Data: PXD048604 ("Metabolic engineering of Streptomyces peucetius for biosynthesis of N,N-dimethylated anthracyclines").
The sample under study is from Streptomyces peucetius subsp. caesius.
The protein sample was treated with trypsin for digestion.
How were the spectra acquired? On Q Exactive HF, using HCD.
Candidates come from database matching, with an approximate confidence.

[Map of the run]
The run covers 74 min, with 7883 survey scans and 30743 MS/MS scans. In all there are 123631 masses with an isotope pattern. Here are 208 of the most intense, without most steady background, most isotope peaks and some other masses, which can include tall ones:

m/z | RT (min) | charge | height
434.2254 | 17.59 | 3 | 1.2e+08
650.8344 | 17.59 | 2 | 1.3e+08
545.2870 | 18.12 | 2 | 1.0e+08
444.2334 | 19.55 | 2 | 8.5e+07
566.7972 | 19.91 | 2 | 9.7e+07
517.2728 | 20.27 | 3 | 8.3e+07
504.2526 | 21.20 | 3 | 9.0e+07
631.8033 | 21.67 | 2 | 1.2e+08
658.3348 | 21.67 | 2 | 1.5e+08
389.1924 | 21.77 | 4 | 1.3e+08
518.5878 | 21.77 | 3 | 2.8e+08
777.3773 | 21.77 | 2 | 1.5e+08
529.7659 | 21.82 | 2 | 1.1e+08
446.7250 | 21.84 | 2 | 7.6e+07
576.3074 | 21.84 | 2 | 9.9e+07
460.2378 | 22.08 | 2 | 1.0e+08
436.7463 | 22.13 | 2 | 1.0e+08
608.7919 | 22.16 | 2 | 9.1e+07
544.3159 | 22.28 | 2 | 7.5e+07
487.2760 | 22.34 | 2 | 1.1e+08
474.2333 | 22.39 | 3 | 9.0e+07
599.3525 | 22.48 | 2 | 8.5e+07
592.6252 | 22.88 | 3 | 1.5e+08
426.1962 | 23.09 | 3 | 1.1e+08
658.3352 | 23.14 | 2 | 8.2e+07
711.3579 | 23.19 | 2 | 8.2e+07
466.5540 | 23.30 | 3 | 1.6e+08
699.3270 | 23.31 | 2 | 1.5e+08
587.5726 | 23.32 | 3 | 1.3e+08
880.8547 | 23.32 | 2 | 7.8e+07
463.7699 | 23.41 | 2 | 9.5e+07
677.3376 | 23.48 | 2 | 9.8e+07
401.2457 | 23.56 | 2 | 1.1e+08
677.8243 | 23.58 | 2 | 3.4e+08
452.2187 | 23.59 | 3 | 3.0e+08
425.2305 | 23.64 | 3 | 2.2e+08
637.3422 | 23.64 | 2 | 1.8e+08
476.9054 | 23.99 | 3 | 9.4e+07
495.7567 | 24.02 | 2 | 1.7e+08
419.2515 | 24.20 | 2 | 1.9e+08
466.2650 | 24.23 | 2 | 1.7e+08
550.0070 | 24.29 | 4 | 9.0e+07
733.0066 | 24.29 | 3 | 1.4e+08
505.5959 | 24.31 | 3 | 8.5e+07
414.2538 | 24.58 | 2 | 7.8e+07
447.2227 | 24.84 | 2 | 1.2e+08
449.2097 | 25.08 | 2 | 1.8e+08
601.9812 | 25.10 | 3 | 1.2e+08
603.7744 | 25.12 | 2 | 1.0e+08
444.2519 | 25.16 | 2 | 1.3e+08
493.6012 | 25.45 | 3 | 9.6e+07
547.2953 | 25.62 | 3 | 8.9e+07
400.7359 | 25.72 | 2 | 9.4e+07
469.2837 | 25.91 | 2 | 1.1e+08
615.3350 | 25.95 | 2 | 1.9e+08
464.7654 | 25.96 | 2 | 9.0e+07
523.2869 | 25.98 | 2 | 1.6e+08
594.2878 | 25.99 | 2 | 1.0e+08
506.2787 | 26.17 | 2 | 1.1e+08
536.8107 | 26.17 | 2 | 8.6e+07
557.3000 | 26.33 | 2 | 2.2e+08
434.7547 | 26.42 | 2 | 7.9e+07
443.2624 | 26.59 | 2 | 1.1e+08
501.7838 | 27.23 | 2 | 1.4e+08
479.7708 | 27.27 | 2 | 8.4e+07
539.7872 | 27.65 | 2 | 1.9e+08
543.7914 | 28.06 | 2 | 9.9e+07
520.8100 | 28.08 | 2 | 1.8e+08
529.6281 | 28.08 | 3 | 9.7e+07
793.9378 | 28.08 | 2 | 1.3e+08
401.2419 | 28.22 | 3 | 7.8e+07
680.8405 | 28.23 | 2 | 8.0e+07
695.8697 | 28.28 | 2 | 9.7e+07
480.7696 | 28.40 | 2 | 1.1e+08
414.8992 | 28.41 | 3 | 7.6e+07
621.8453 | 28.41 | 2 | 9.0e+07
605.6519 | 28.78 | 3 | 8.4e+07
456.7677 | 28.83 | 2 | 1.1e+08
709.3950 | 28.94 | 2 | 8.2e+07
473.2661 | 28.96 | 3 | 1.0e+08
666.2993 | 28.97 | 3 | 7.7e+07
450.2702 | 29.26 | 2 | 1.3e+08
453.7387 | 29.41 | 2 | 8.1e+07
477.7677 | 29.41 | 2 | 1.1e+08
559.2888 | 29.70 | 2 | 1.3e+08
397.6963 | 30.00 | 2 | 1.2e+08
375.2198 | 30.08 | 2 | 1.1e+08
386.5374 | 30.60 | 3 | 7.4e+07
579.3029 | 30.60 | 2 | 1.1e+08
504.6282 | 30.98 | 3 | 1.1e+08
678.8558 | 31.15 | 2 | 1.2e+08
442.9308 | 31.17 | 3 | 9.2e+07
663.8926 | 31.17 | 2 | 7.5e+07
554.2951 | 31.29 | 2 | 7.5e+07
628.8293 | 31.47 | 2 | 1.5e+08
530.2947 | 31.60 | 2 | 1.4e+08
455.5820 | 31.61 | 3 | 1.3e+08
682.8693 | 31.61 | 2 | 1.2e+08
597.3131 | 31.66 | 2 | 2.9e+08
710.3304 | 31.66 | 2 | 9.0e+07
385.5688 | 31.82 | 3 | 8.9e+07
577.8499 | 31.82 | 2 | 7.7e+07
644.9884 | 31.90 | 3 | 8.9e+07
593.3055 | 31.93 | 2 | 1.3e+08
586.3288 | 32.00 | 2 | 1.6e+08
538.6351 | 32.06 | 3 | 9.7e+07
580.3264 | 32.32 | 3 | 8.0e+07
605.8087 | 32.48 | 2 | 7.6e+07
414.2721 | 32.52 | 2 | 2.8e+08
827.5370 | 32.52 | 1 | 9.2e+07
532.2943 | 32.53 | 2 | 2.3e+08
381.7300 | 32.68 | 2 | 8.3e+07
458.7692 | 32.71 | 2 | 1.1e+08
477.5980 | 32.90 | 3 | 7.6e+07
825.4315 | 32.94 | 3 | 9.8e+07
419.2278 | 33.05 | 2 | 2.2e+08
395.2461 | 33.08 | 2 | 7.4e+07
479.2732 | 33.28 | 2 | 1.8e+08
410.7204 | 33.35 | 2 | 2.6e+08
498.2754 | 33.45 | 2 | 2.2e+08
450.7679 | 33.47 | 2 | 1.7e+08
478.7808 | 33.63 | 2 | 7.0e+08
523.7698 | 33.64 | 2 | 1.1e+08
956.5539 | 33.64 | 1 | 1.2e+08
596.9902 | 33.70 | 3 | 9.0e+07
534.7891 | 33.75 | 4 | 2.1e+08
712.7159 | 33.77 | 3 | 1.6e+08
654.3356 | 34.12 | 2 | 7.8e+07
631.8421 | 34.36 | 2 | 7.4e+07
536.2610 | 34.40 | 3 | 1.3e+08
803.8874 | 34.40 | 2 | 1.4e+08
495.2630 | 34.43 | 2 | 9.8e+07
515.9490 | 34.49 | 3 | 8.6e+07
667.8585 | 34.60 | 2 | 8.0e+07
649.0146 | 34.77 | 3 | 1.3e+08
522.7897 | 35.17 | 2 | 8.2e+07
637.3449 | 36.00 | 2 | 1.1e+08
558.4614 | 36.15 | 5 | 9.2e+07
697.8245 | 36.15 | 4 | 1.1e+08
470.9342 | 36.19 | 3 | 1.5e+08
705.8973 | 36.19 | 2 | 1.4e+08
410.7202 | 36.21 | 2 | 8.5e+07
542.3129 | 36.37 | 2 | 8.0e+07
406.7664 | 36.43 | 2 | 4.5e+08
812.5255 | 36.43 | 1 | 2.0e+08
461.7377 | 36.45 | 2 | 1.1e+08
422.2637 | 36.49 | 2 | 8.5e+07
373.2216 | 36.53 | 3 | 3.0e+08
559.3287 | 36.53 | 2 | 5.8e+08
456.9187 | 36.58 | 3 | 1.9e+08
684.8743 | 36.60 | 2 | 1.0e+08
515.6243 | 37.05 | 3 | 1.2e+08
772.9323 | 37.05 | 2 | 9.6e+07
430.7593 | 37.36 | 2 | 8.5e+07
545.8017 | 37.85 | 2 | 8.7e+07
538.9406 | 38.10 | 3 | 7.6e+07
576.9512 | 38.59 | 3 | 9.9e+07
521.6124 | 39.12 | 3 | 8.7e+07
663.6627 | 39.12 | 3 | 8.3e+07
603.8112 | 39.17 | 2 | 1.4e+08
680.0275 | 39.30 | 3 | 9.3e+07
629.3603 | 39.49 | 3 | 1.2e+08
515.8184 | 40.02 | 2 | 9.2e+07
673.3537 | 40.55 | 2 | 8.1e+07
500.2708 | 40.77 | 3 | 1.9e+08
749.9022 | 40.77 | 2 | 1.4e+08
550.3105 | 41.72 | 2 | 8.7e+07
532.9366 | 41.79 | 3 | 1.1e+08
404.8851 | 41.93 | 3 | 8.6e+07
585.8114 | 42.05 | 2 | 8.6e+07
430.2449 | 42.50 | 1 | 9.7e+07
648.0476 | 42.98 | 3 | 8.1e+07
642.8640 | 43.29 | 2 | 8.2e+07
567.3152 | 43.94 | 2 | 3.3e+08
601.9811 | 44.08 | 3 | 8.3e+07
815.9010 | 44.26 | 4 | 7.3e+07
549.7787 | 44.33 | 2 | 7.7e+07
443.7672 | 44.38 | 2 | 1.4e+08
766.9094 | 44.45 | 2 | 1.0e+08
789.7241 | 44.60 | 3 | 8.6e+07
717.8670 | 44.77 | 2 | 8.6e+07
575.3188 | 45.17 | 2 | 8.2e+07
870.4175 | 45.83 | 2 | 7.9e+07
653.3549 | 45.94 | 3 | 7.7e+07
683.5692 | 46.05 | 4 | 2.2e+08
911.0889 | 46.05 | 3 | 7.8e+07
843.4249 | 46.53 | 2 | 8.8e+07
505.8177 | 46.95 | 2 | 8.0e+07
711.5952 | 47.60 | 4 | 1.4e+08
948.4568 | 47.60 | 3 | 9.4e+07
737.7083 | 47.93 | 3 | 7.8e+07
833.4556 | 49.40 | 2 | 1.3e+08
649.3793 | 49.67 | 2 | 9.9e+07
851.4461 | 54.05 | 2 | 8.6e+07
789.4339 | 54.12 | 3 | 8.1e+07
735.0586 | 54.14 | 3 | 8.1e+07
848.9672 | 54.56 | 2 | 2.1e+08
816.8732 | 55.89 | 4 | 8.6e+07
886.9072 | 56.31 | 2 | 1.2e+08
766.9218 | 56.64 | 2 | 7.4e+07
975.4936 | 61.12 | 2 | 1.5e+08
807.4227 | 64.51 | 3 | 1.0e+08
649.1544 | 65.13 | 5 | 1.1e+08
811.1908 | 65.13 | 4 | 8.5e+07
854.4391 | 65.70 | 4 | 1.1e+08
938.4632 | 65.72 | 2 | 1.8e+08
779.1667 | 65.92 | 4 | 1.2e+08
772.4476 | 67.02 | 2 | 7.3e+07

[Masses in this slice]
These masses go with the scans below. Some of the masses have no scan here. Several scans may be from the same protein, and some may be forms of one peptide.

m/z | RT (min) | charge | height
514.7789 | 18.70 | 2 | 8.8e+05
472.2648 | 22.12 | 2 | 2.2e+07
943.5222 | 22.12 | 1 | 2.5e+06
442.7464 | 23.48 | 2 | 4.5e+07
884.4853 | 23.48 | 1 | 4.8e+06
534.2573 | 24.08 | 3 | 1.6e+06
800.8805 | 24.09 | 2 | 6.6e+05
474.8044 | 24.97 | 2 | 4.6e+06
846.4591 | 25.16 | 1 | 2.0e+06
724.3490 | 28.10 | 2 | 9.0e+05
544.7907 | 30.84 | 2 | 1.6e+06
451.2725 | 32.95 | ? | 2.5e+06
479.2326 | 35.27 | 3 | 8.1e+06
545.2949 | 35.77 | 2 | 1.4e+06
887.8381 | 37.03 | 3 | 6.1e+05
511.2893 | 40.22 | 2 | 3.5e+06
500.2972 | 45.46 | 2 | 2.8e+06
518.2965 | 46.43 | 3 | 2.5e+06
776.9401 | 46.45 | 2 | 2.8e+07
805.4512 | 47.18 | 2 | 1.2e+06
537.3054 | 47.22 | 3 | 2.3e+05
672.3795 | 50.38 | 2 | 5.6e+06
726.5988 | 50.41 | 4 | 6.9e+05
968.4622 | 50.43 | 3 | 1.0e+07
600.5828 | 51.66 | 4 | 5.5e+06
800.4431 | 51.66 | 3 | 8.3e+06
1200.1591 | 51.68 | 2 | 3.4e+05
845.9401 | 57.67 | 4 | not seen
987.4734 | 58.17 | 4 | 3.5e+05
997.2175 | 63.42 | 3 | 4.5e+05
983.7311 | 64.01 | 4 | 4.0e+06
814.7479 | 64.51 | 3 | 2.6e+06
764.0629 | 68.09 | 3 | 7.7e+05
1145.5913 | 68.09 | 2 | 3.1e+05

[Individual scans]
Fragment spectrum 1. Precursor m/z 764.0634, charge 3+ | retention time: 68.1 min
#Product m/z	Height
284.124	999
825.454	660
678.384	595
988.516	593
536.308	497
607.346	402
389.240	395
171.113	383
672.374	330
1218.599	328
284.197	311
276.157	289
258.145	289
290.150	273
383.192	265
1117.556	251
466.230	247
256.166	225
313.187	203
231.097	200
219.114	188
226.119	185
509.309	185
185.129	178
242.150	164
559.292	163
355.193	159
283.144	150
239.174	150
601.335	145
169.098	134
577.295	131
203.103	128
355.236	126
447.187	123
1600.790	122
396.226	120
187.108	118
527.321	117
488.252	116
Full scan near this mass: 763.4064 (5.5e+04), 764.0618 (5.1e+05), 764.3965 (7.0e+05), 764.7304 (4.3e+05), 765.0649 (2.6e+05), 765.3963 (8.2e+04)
Suggested sequence: VAIAATYPADVTEYFAAFLEK
ID confidence: very strong
Peak assignments:
169.098  int. PA
171.113  b2
185.129  int. AI
203.103  int. TE-CO
219.114  int. FA
231.097  int. TE
256.166  int. AIA
258.145  y2-H2O
276.157  y2
284.124  int. PAD
284.197  b3
290.150  int. FAA
355.236  b4
383.192  int. PADV
389.240  y3
447.187  int. YPAD
509.309  b6-H2O
527.321  b6
536.308  y4
607.346  y5
672.374  b7-H2O
678.384  y6
825.454  y7
988.516  y8
1117.556  y9
1218.599  y10
1600.790  y14

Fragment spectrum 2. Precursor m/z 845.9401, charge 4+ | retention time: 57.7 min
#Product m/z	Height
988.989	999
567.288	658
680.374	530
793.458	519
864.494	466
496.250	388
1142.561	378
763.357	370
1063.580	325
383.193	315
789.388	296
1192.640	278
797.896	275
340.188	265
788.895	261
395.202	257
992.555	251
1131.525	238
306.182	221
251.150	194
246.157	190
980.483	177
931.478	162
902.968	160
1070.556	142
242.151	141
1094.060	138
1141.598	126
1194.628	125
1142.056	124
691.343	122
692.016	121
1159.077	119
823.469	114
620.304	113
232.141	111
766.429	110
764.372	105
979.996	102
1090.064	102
Suggested sequence: LTADRVDAVEAHGTGTPLGDPIEAQALLATYGR via the M+2 peak
ID confidence: very strong
Peak assignments:
232.141  y2
340.188  int. PIE
383.193  b4-H2O
395.202  y3
496.250  y4
567.288  y5
680.374  y6
692.016  b21+++
788.895  b16-H2O++
789.388  b16-NH3++
793.458  y7
797.896  b16++
864.494  y8
902.968  b18++
931.478  b19++
979.996  b20-H2O++
980.483  b20-NH3++
988.989  b20++
992.555  y9
1063.580  y10
1070.556  b10
1094.060  b22++
1141.598  b11
1192.640  y11

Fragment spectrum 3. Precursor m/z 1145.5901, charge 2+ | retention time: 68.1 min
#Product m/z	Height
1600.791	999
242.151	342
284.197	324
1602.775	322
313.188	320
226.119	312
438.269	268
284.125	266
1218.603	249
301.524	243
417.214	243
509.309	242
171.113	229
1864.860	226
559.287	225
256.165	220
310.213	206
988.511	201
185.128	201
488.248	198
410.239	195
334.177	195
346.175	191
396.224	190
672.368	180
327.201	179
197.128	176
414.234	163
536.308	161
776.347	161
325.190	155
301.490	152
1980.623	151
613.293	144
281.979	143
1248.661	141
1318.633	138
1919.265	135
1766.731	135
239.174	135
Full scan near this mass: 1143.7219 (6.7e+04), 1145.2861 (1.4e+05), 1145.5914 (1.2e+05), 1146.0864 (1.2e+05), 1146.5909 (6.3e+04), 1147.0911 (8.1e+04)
Same neutral mass as scan 1, in a different charge state and at about the same time. The peaks in common include scan 1's b2, b3, y4, y8, y10 and y14.
Suggested sequence: VAIAATYPADVTEYFAAFLEK
ID confidence: strong
Peak assignments:
171.113  b2
256.165  int. AIA
284.125  int. PAD
284.197  b3
327.201  int. AIAA
509.309  b6-H2O
536.308  y4
672.368  b7-H2O
988.511  y8
1218.603  y10
1600.791  y14

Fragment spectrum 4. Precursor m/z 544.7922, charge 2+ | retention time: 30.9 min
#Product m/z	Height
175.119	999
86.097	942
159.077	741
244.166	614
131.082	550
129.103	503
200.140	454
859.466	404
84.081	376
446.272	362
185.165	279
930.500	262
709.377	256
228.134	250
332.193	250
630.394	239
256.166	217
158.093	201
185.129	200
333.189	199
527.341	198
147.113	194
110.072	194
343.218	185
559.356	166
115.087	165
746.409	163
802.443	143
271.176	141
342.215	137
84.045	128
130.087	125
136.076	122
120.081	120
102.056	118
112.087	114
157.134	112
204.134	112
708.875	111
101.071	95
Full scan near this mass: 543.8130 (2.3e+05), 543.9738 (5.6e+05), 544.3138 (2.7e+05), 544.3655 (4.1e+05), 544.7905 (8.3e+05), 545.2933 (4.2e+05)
Suggested sequence: SAAGGDALLTGR
ID confidence: very strong
Peak assignments:
86.097  Imm-L/I
112.087  Imm-R-NH3
131.082  a2
157.134  int. AL-CO
158.093  y1-NH3
159.077  b2
175.119  y1
185.129  int. AL
333.189  y3
446.272  y4
559.356  y5
630.394  y6
802.443  y8
859.466  y9
930.500  y10

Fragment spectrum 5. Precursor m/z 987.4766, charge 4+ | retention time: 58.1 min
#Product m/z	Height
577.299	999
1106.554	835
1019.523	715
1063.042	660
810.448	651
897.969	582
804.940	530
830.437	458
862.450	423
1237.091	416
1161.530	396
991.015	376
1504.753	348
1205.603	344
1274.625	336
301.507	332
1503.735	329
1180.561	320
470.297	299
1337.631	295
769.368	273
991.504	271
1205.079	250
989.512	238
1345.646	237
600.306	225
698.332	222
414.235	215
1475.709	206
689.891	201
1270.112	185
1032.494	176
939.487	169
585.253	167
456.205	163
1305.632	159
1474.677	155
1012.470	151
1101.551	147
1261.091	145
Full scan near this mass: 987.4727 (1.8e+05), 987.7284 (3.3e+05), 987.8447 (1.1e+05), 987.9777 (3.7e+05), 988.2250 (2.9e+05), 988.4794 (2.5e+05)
Suggested sequence: KN(+0.98)GLYPGVSDELAENM(+15.99)SSGWADTELRGLEPIPQAER
ID confidence: strong
Peak assignments:
414.235  b4
456.205  int. PGVSD
577.299  b5
585.253  int. PGVSDE
600.306  y5
689.891  y12++
804.940  y14++
810.448  y7
830.437  b8
862.450  y15++
897.969  y16++
939.487  y8
991.015  y17++
1019.523  y18++
1032.494  b10
1063.042  y19++
1106.554  y20++
1161.530  b11
1237.091  y22++
1274.625  b12
1345.646  b13
1474.677  b14

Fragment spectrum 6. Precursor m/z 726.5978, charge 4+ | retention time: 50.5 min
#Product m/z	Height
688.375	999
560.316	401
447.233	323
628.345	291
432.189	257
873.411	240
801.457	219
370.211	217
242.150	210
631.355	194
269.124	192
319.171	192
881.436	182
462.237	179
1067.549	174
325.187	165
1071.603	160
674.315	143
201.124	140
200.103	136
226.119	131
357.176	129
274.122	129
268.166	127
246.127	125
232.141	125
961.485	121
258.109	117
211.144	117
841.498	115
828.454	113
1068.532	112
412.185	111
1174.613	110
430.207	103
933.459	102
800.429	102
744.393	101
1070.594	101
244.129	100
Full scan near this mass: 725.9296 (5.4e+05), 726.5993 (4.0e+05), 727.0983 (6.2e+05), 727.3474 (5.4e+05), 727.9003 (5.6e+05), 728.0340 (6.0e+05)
Suggested sequence: KDFAPDAQLQQYGTYSEC(+57.02)LGALQSGR
ID confidence: strong
Peak assignments:
200.103  int. AQ
226.119  b2-H2O
232.141  y2
242.150  int. QL
244.129  b2
246.127  int. C(+57.02)L-CO
274.122  int. C(+57.02)L
319.171  y3
370.211  int. QLQ
412.185  int. PDAQ
430.207  y4-NH3
447.233  y4
462.237  b4
560.316  y5
631.355  y6
674.315  b6
688.375  y7
801.457  y8
873.411  b8
961.485  y9

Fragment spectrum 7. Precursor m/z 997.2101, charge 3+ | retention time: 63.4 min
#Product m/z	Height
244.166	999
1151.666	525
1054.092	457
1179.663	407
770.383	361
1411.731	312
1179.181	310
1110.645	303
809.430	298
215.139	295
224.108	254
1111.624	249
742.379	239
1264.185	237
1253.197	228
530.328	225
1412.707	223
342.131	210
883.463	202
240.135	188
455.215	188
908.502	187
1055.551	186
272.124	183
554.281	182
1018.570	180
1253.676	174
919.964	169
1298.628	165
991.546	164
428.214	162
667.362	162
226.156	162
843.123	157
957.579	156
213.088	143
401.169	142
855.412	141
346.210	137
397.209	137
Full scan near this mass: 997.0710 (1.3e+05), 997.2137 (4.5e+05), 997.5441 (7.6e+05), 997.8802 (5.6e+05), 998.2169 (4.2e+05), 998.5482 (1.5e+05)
Suggested sequence: GEVDFAVHSLKDLPTTQPDELVLAAVPK
ID confidence: weak
Peak assignments:
226.156  y2-H2O
244.166  y2
342.131  int. PDE
401.169  b4
428.214  int. PTTQ
455.215  int. PDEL
554.281  int. PDELV
667.362  int. PDELVL
855.412  b8
919.964  b17++
1151.666  y11
1298.628  b12
1411.731  b13

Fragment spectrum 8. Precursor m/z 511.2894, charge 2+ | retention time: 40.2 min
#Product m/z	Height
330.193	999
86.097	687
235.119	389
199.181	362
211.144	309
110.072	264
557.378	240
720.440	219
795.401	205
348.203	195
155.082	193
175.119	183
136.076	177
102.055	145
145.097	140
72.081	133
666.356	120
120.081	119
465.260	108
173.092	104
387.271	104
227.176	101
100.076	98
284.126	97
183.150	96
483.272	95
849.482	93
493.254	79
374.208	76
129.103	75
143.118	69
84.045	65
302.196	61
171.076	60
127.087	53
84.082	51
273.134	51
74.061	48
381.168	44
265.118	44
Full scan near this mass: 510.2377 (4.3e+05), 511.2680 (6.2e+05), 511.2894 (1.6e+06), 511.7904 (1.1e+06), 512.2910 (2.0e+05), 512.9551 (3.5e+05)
Suggested sequence: LLESSAVFR
ID confidence: strong
Peak assignments:
72.081  Imm-V
84.045  Imm-E-H2O
86.097  Imm-L/I
102.055  Imm-E
120.081  Imm-F
175.119  y1
199.181  a2
227.176  b2
666.356  y6
795.401  y7

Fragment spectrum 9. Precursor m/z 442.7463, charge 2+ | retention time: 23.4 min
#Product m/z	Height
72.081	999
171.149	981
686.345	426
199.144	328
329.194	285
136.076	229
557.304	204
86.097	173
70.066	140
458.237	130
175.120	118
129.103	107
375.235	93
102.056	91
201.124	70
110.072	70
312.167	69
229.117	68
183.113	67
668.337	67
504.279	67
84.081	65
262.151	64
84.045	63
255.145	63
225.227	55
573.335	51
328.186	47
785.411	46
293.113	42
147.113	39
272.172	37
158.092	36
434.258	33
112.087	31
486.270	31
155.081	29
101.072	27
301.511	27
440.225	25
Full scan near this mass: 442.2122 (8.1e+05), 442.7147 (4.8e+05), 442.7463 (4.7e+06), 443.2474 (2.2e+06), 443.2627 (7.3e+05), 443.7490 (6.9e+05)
Suggested sequence: VVEVEGPR
ID confidence: very strong
Peak assignments:
70.066  Imm-P
72.081  Imm-V
84.045  Imm-E-H2O
102.056  Imm-E
112.087  Imm-R-NH3
155.081  int. GP
158.092  y1-NH3
171.149  a2
175.120  y1
199.144  b2
201.124  int. VE-CO
229.117  int. VE
255.145  y2-NH3
272.172  y2
312.167  y3-NH3
328.186  b3
329.194  y3
440.225  y4-H2O
458.237  y4
557.304  y5
668.337  y6-H2O
686.345  y6
785.411  y7

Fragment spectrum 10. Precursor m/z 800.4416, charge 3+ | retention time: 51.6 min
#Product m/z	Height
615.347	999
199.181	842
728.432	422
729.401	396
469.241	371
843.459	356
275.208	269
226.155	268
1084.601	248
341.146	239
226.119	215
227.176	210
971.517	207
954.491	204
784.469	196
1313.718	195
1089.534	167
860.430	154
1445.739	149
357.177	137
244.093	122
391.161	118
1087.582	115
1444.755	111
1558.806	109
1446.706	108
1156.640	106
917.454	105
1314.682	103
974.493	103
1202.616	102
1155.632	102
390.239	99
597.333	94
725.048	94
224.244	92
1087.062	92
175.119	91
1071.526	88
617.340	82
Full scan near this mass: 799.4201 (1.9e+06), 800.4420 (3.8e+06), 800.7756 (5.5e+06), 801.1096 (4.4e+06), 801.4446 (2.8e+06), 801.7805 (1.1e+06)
Suggested sequence: LIPKNEFLMGTALQDLPQDKK
ID confidence: very strong
Peak assignments:
199.181  a2
226.119  int. PQ
226.155  int. PK
227.176  b2
244.093  int. NE
275.208  y2
341.146  int. PQD
357.177  int. LQD
390.239  y3
391.161  int. NEF
469.241  int. PKNE
597.333  y5-H2O
615.347  y5
725.048  y19+++
728.432  y6
843.459  y7
954.491  y8-NH3
971.517  y8
974.493  y17++
1084.601  y9
1087.062  y19++
1155.632  y10
1156.640  y10 M+1
1313.718  y12
1444.755  y13

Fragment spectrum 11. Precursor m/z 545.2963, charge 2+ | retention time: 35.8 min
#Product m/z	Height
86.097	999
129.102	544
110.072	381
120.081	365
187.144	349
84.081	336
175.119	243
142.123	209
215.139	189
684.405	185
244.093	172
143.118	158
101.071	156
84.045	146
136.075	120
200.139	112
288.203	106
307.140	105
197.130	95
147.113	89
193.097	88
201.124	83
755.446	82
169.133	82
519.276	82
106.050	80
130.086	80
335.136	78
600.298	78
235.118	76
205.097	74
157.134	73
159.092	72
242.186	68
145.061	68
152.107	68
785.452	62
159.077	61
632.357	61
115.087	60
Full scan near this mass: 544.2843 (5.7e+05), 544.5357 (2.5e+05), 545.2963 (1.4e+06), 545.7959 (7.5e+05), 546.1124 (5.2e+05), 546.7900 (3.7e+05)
Suggested sequence: LTDGALKDLGS
ID confidence: moderate
Peak assignments:
84.081  Imm-K-NH3
86.097  Imm-L/I
106.050  y1
145.061  y2-H2O
187.144  a2
197.130  b2-H2O
215.139  b2
244.093  int. DGA
519.276  y5
632.357  y6

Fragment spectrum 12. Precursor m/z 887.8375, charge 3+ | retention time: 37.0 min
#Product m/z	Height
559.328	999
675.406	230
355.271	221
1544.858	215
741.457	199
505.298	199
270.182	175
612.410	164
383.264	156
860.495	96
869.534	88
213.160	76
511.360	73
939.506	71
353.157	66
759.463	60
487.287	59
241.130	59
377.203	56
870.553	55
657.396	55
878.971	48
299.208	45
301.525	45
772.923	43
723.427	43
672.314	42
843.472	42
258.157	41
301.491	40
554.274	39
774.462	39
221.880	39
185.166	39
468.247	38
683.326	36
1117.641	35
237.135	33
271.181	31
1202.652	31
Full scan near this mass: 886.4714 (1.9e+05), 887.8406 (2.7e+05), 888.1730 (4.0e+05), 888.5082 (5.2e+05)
Suggested sequence: unassigned

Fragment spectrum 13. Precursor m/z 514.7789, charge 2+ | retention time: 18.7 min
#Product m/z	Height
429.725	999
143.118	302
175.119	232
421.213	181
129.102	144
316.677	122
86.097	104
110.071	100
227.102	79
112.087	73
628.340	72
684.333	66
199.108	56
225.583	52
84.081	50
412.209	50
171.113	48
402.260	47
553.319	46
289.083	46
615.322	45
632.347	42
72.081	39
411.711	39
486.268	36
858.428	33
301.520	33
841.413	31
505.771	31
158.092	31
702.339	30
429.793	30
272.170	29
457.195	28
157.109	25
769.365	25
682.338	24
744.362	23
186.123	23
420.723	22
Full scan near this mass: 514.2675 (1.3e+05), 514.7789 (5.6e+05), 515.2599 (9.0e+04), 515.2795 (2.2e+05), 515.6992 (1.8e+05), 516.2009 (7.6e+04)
Suggested sequence: GIPETEARR
ID confidence: strong
Peak assignments:
86.097  Imm-L/I
112.087  Imm-R-NH3
143.118  a2
157.109  y1-H2O
158.092  y1-NH3
171.113  b2
175.119  y1
199.108  int. PE-CO
227.102  int. PE
316.677  y5++
402.260  y3
420.723  y7-H2O++
421.213  y7-NH3++
429.725  y7++
457.195  int. PETE
486.268  y8++
505.771  precursor-H2O++
615.322  y5-NH3
632.347  y5
684.333  int. PETEAR
744.362  y6-NH3
841.413  y7-NH3

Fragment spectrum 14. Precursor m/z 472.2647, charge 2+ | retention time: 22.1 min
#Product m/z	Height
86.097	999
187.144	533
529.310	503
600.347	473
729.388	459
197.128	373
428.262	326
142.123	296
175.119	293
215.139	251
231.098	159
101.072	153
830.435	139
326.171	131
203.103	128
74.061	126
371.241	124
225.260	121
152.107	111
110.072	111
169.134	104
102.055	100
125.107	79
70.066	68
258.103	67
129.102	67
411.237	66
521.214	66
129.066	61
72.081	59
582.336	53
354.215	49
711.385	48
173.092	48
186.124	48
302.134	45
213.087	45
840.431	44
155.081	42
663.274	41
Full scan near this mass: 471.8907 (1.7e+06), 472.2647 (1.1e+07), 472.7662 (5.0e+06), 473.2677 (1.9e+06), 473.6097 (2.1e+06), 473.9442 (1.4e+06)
Suggested sequence: LTEATGPVR
ID confidence: very strong
Peak assignments:
70.066  Imm-P
72.081  Imm-V
74.061  Imm-T
86.097  Imm-L/I
102.055  Imm-E
155.081  int. GP
173.092  int. AT
175.119  y1
187.144  a2
197.128  b2-H2O
203.103  int. TE-CO
213.087  int. TE-H2O
215.139  b2
231.098  int. TE
302.134  int. TEA
326.171  b3-H2O
354.215  y3-NH3
371.241  y3
411.237  y4-NH3
428.262  y4
529.310  y5
582.336  y6-H2O
600.347  y6
711.385  y7-H2O
729.388  y7
830.435  y8

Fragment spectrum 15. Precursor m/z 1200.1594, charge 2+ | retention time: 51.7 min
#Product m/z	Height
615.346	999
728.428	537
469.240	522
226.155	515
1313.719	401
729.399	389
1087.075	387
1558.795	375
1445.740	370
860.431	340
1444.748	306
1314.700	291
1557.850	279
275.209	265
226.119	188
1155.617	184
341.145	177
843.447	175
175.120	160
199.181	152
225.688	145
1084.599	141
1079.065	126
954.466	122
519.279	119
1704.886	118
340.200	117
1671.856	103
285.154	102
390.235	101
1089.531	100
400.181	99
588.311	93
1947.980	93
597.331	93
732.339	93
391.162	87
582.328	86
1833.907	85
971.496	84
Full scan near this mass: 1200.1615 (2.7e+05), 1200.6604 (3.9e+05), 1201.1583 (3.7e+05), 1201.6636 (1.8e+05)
The same neutral mass as scan 10, at another charge and at about the same time. Recurring here: that scan's y5, y6, y7, y9, y10, y12, y13 and y19++.
Suggested sequence: LIPKNEFLMGTALQDLPQDKK
ID confidence: very strong
Peak assignments:
199.181  a2
226.119  int. PQ
226.155  int. PK
275.209  y2
340.200  int. PKN
341.145  int. PQD
390.235  y3
391.162  int. NEF
469.240  int. PKNE
597.331  y5-H2O
615.346  y5
728.428  y6
843.447  y7
1084.599  y9
1087.075  y19++
1155.617  y10
1313.719  y12
1444.748  y13
1445.740  y13 M+1
1557.850  y14
1671.856  b15
1704.886  y15
1833.907  y16
1947.980  y17

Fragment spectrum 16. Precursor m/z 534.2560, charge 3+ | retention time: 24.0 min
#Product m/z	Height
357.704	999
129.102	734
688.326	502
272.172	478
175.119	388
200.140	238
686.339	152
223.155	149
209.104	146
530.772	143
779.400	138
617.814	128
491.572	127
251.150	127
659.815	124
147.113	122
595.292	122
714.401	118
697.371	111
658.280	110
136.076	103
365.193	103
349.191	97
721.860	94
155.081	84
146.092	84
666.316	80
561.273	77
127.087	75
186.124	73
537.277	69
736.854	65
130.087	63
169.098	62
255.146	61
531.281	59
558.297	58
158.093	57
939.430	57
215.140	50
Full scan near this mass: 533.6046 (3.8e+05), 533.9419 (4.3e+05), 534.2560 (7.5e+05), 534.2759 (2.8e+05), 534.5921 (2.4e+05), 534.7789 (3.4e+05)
Suggested sequence: AGPGEEVTAEEEARR
ID confidence: strong
Peak assignments:
158.093  y1-NH3
175.119  y1
491.572  y13+++
530.772  y9++
595.292  y10++
659.815  y11++
688.326  y12++
736.854  y13++

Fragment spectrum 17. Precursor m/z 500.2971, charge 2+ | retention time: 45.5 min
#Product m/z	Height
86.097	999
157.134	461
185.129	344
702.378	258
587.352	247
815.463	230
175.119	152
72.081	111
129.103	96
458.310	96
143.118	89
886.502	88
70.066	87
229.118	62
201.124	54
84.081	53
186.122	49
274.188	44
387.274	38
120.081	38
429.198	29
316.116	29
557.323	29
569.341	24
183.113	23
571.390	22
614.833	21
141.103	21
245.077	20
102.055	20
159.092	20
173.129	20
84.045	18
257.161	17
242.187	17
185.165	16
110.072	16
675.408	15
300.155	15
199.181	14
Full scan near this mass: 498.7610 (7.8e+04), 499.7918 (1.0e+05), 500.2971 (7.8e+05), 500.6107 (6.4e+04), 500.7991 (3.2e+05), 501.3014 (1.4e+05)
Suggested sequence: LALDEALVR
ID confidence: very strong
Peak assignments:
72.081  Imm-V
84.045  Imm-E-H2O
86.097  Imm-L/I
102.055  Imm-E
157.134  a2
175.119  y1
185.129  b2
201.124  int. LD-CO
229.118  int. LD
245.077  int. DE
257.161  y2-NH3
274.188  y2
300.155  int. ALD
316.116  int. DEA
387.274  y3
429.198  int. ALDE
458.310  y4
569.341  y5-H2O
587.352  y5
702.378  y6
815.463  y7
886.502  y8

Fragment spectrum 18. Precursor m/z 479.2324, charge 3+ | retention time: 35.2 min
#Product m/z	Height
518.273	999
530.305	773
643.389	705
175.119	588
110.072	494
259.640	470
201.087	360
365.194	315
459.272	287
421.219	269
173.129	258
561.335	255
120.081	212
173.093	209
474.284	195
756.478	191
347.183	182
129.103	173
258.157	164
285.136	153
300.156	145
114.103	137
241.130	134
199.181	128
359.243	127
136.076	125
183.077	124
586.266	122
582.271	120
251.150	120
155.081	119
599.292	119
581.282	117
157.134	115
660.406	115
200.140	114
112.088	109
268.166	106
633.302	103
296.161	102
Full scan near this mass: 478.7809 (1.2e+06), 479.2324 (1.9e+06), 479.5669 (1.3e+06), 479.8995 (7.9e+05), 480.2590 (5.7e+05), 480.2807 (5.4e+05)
Suggested sequence: no confident match

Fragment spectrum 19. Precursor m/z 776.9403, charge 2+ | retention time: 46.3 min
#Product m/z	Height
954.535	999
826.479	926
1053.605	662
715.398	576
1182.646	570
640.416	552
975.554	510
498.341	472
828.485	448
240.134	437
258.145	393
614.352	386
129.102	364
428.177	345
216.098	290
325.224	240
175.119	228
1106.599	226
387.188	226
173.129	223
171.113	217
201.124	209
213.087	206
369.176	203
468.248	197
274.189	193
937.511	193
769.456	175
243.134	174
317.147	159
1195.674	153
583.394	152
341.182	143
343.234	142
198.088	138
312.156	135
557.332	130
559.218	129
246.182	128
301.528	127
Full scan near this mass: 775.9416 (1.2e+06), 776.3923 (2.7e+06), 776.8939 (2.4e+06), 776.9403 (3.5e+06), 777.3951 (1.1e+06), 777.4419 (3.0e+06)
Suggested sequence: IGSIEVQGEGPLVVR
ID confidence: very strong
Peak assignments:
171.113  b2
173.129  int. SI-CO
175.119  y1
201.124  int. SI
240.134  b3-H2O
243.134  int. IE
258.145  b3
274.189  y2
387.188  int. GSIE
583.394  y5
640.416  y6
769.456  y7
826.479  y8
937.511  y9-NH3
954.535  y9
1053.605  y10
1182.646  y11

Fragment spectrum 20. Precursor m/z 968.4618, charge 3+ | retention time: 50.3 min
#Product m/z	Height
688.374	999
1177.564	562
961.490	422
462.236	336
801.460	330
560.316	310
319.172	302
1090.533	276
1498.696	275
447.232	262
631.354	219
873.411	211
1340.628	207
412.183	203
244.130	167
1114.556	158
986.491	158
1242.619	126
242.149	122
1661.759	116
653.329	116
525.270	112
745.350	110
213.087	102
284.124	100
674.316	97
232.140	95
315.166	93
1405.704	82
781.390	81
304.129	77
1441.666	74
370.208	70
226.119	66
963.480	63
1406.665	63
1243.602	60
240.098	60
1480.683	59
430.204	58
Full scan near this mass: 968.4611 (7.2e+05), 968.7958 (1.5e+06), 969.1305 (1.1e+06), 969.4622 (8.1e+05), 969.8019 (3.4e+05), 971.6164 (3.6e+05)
The same neutral mass as scan 6, in a different charge state and at about the same time. Recurring here: that scan's y2, y3, y4, y5, y6, y7, y8 and y9.
Suggested sequence: KDFAPDAQLQQYGTYSEC(+57.02)LGALQSGR
ID confidence: very strong
Peak assignments:
213.087  int. PD
226.119  b2-H2O
232.140  y2
242.149  int. QL
244.130  b2
284.124  int. APD
319.172  y3
370.208  int. QLQ
412.183  int. PDAQ
430.204  y4-NH3
447.232  y4
462.236  b4
525.270  int. PDAQL
560.316  y5
631.354  y6
653.329  int. PDAQLQ
674.316  b6
688.374  y7
745.350  b7
801.460  y8
873.411  b8
961.490  y9
986.491  b9
1090.533  y10
1114.556  b10
1177.564  y11
1242.619  b11
1340.628  y12
1441.666  y13
1480.683  y14-H2O
1498.696  y14
1661.759  y15

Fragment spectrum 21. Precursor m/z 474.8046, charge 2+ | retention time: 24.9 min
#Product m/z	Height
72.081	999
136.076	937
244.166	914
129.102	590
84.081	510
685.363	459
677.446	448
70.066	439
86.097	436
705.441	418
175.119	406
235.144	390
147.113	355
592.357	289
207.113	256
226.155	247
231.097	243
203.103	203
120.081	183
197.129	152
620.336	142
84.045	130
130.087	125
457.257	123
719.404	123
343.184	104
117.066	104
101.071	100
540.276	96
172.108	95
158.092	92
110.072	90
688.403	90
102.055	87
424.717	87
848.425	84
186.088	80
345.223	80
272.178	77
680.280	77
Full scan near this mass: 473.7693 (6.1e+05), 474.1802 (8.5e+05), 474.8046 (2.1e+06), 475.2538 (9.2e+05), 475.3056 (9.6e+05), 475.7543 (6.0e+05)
Suggested sequence: RPVPAALPK
ID confidence: strong
Peak assignments:
70.066  Imm-P
72.081  Imm-V
84.081  Imm-K-NH3
86.097  Imm-L/I
129.102  y1-H2O
130.087  y1-NH3
147.113  y1
226.155  y2-H2O
244.166  y2
592.357  b6
677.446  a7
688.403  b7-NH3
705.441  b7

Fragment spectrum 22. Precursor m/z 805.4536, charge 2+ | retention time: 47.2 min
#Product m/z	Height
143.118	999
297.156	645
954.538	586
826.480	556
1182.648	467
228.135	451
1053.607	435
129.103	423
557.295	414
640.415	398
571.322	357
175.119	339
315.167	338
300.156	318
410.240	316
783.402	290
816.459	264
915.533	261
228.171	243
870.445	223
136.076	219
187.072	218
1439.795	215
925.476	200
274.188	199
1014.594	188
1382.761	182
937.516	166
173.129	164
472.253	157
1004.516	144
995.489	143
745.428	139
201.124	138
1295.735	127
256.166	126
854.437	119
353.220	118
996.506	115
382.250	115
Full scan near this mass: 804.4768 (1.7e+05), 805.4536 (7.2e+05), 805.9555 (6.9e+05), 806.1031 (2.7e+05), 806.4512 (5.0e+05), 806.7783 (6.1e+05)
Relative to scan 19, the neutral mass is about 57.03 Da heavier. Recurring here: scan 19's y1, y2, y6, y8, y9, y10 and y11. Moved by the same mass: that scan's b2 to 228.135, b3 to 315.167.
Suggested sequence: (+57.02)-IGSIEVQGEGPLVVR
ID confidence: moderate
Peak assignments:
143.118  a1
173.129  int. SI-CO
175.119  y1
187.072  int. GE
201.124  int. SI
228.135  b2
274.188  y2
297.156  b3-H2O
315.167  b3
410.240  b4-H2O
557.295  b5
640.415  y6
826.480  y8
937.516  y9-NH3
954.538  y9
1053.607  y10
1182.648  y11
1295.735  y12
1382.761  y13
1439.795  y14

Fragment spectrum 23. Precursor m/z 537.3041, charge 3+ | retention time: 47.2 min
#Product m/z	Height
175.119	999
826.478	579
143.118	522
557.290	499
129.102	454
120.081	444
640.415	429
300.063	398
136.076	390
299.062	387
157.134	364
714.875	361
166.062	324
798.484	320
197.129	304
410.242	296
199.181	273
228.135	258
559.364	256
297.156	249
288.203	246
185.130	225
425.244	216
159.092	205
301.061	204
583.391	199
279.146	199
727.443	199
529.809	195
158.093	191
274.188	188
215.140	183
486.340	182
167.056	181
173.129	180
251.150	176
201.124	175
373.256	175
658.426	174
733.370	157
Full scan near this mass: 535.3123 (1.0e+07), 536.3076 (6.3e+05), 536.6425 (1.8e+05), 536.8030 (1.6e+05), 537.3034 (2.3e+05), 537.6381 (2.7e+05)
Relative to scan 19, this peptide measures about 57.02 Da heavier. Recurring here: that scan's y1, y2, y5, y6 and y8. Moved by the same mass: scan 19's b2 to 228.135.
Suggested sequence: (+57.02)-IGSIEVQGEGPLVVR
ID confidence: moderate
Peak assignments:
143.118  a1
158.093  y1-NH3
175.119  y1
228.135  b2
274.188  y2
297.156  b3-H2O
373.256  y3
410.242  b4-H2O
486.340  y4
557.290  b5
583.391  y5
640.415  y6
826.478  y8

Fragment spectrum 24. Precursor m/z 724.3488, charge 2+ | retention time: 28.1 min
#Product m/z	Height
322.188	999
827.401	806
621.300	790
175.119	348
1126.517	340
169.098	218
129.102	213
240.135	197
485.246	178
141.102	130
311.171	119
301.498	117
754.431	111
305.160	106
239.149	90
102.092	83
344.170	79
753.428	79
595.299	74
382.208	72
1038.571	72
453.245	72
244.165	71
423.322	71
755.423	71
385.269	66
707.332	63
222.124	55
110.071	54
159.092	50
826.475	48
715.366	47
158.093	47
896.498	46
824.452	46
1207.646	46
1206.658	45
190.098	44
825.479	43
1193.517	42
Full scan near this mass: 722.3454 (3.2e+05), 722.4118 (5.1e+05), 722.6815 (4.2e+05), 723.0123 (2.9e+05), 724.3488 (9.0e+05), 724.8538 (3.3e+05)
Suggested sequence: VRNDQVDPSDFR
ID confidence: strong
Peak assignments:
158.093  y1-NH3
175.119  y1
239.149  b2-NH3
305.160  y2-NH3
322.188  y2
485.246  b4
595.299  b5-H2O
621.300  y5
827.401  b7
1126.517  b10

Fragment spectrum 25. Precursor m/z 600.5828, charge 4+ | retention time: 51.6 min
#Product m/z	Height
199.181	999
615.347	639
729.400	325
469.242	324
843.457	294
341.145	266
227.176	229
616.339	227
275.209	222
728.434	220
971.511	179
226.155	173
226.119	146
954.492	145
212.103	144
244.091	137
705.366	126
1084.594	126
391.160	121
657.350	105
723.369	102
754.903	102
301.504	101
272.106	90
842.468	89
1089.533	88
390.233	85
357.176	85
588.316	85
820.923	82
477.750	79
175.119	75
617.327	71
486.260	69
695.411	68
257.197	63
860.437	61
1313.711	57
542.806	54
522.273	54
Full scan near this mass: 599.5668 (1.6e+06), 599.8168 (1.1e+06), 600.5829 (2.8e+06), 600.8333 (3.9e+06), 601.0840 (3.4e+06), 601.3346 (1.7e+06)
Same neutral mass as scan 10, in a different charge state and at about the same time. Shared peaks include scan 10's y2, y3, y5, y6, y7, y8, y9 and y12.
Suggested sequence: LIPKNEFLMGTALQDLPQDKK
ID confidence: very strong
Peak assignments:
199.181  a2
226.119  int. PQ
226.155  int. PK
227.176  b2
244.091  int. NE
257.197  y2-H2O
275.209  y2
341.145  int. PQD
357.176  int. LQD
390.233  y3
391.160  int. NEF
469.242  int. PKNE
477.750  y8-NH3++
486.260  y8++
542.806  y9++
615.347  y5
657.350  y12++
695.411  b6
728.434  y6
842.468  b7
843.457  y7
954.492  y8-NH3
971.511  y8
1084.594  y9
1313.711  y12

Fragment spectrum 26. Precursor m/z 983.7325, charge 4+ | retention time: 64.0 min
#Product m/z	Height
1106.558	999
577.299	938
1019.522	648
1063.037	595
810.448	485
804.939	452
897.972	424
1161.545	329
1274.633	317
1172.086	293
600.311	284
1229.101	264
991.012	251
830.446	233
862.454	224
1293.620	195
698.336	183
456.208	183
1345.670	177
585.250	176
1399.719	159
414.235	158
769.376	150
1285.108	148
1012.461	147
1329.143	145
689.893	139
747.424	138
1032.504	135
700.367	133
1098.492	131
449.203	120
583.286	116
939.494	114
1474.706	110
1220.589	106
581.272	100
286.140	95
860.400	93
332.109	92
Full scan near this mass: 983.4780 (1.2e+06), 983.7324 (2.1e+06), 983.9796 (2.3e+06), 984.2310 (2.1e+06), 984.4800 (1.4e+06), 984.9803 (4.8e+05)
Suggested sequence: KN(+0.98)GLYPGVSDELAENMSSGWADTELRGLEPIPQAER via the M+1 peak
ID confidence: strong
Peak assignments:
286.140  int. N(+0.98)GL
332.109  int. SDE
414.235  b4
449.203  int. N(+0.98)GLY
456.208  int. PGVSD
577.299  b5
581.272  b11++
583.286  y5-NH3
585.250  int. PGVSDE
600.311  y5
689.893  y12++
804.939  y14++
810.448  y7
830.446  b8
860.400  b16++
862.454  y15++
897.972  y16++
939.494  y8
991.012  y17++
1019.522  y18++
1032.504  b10
1063.037  y19++
1106.558  y20++
1161.545  b11
1172.086  y21++
1220.589  y22-NH3++
1229.101  y22++
1274.633  b12
1285.108  y23-NH3++
1293.620  y23++
1329.143  y24++
1345.670  b13
1474.706  b14

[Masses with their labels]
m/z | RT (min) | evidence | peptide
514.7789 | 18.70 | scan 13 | GIPETEARR
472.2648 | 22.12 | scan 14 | LTEATGPVR
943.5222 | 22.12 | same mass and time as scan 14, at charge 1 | LTEATGPVR
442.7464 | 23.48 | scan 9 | VVEVEGPR
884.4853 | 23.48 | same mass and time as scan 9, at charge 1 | VVEVEGPR
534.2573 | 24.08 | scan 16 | AGPGEEVTAEEEARR
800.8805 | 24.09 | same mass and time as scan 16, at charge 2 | AGPGEEVTAEEEARR
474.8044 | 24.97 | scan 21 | RPVPAALPK
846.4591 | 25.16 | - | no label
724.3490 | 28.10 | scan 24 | VRNDQVDPSDFR
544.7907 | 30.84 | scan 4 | SAAGGDALLTGR
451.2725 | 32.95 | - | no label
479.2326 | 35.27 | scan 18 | no label
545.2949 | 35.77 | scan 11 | LTDGALKDLGS (uncertain)
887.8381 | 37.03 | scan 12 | no label
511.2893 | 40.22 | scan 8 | LLESSAVFR
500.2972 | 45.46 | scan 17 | LALDEALVR
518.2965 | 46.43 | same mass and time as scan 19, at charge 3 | IGSIEVQGEGPLVVR
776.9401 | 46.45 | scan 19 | IGSIEVQGEGPLVVR
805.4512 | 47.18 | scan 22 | (+57.02)-IGSIEVQGEGPLVVR (uncertain)
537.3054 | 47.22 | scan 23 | (+57.02)-IGSIEVQGEGPLVVR (uncertain)
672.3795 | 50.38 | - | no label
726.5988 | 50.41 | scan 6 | KDFAPDAQLQQYGTYSEC(+57.02)LGALQSGR
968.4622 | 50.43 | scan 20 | KDFAPDAQLQQYGTYSEC(+57.02)LGALQSGR
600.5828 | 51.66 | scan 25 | LIPKNEFLMGTALQDLPQDKK
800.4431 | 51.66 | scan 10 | LIPKNEFLMGTALQDLPQDKK
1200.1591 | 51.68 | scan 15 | LIPKNEFLMGTALQDLPQDKK
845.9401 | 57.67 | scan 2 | LTADRVDAVEAHGTGTPLGDPIEAQALLATYGR via the M+2 peak
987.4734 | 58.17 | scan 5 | KN(+0.98)GLYPGVSDELAENM(+15.99)SSGWADTELRGLEPIPQAER
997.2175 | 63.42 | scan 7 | GEVDFAVHSLKDLPTTQPDELVLAAVPK (uncertain)
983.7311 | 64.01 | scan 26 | KN(+0.98)GLYPGVSDELAENMSSGWADTELRGLEPIPQAER via the M+1 peak
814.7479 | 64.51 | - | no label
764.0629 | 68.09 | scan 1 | VAIAATYPADVTEYFAAFLEK
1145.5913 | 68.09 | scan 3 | VAIAATYPADVTEYFAAFLEK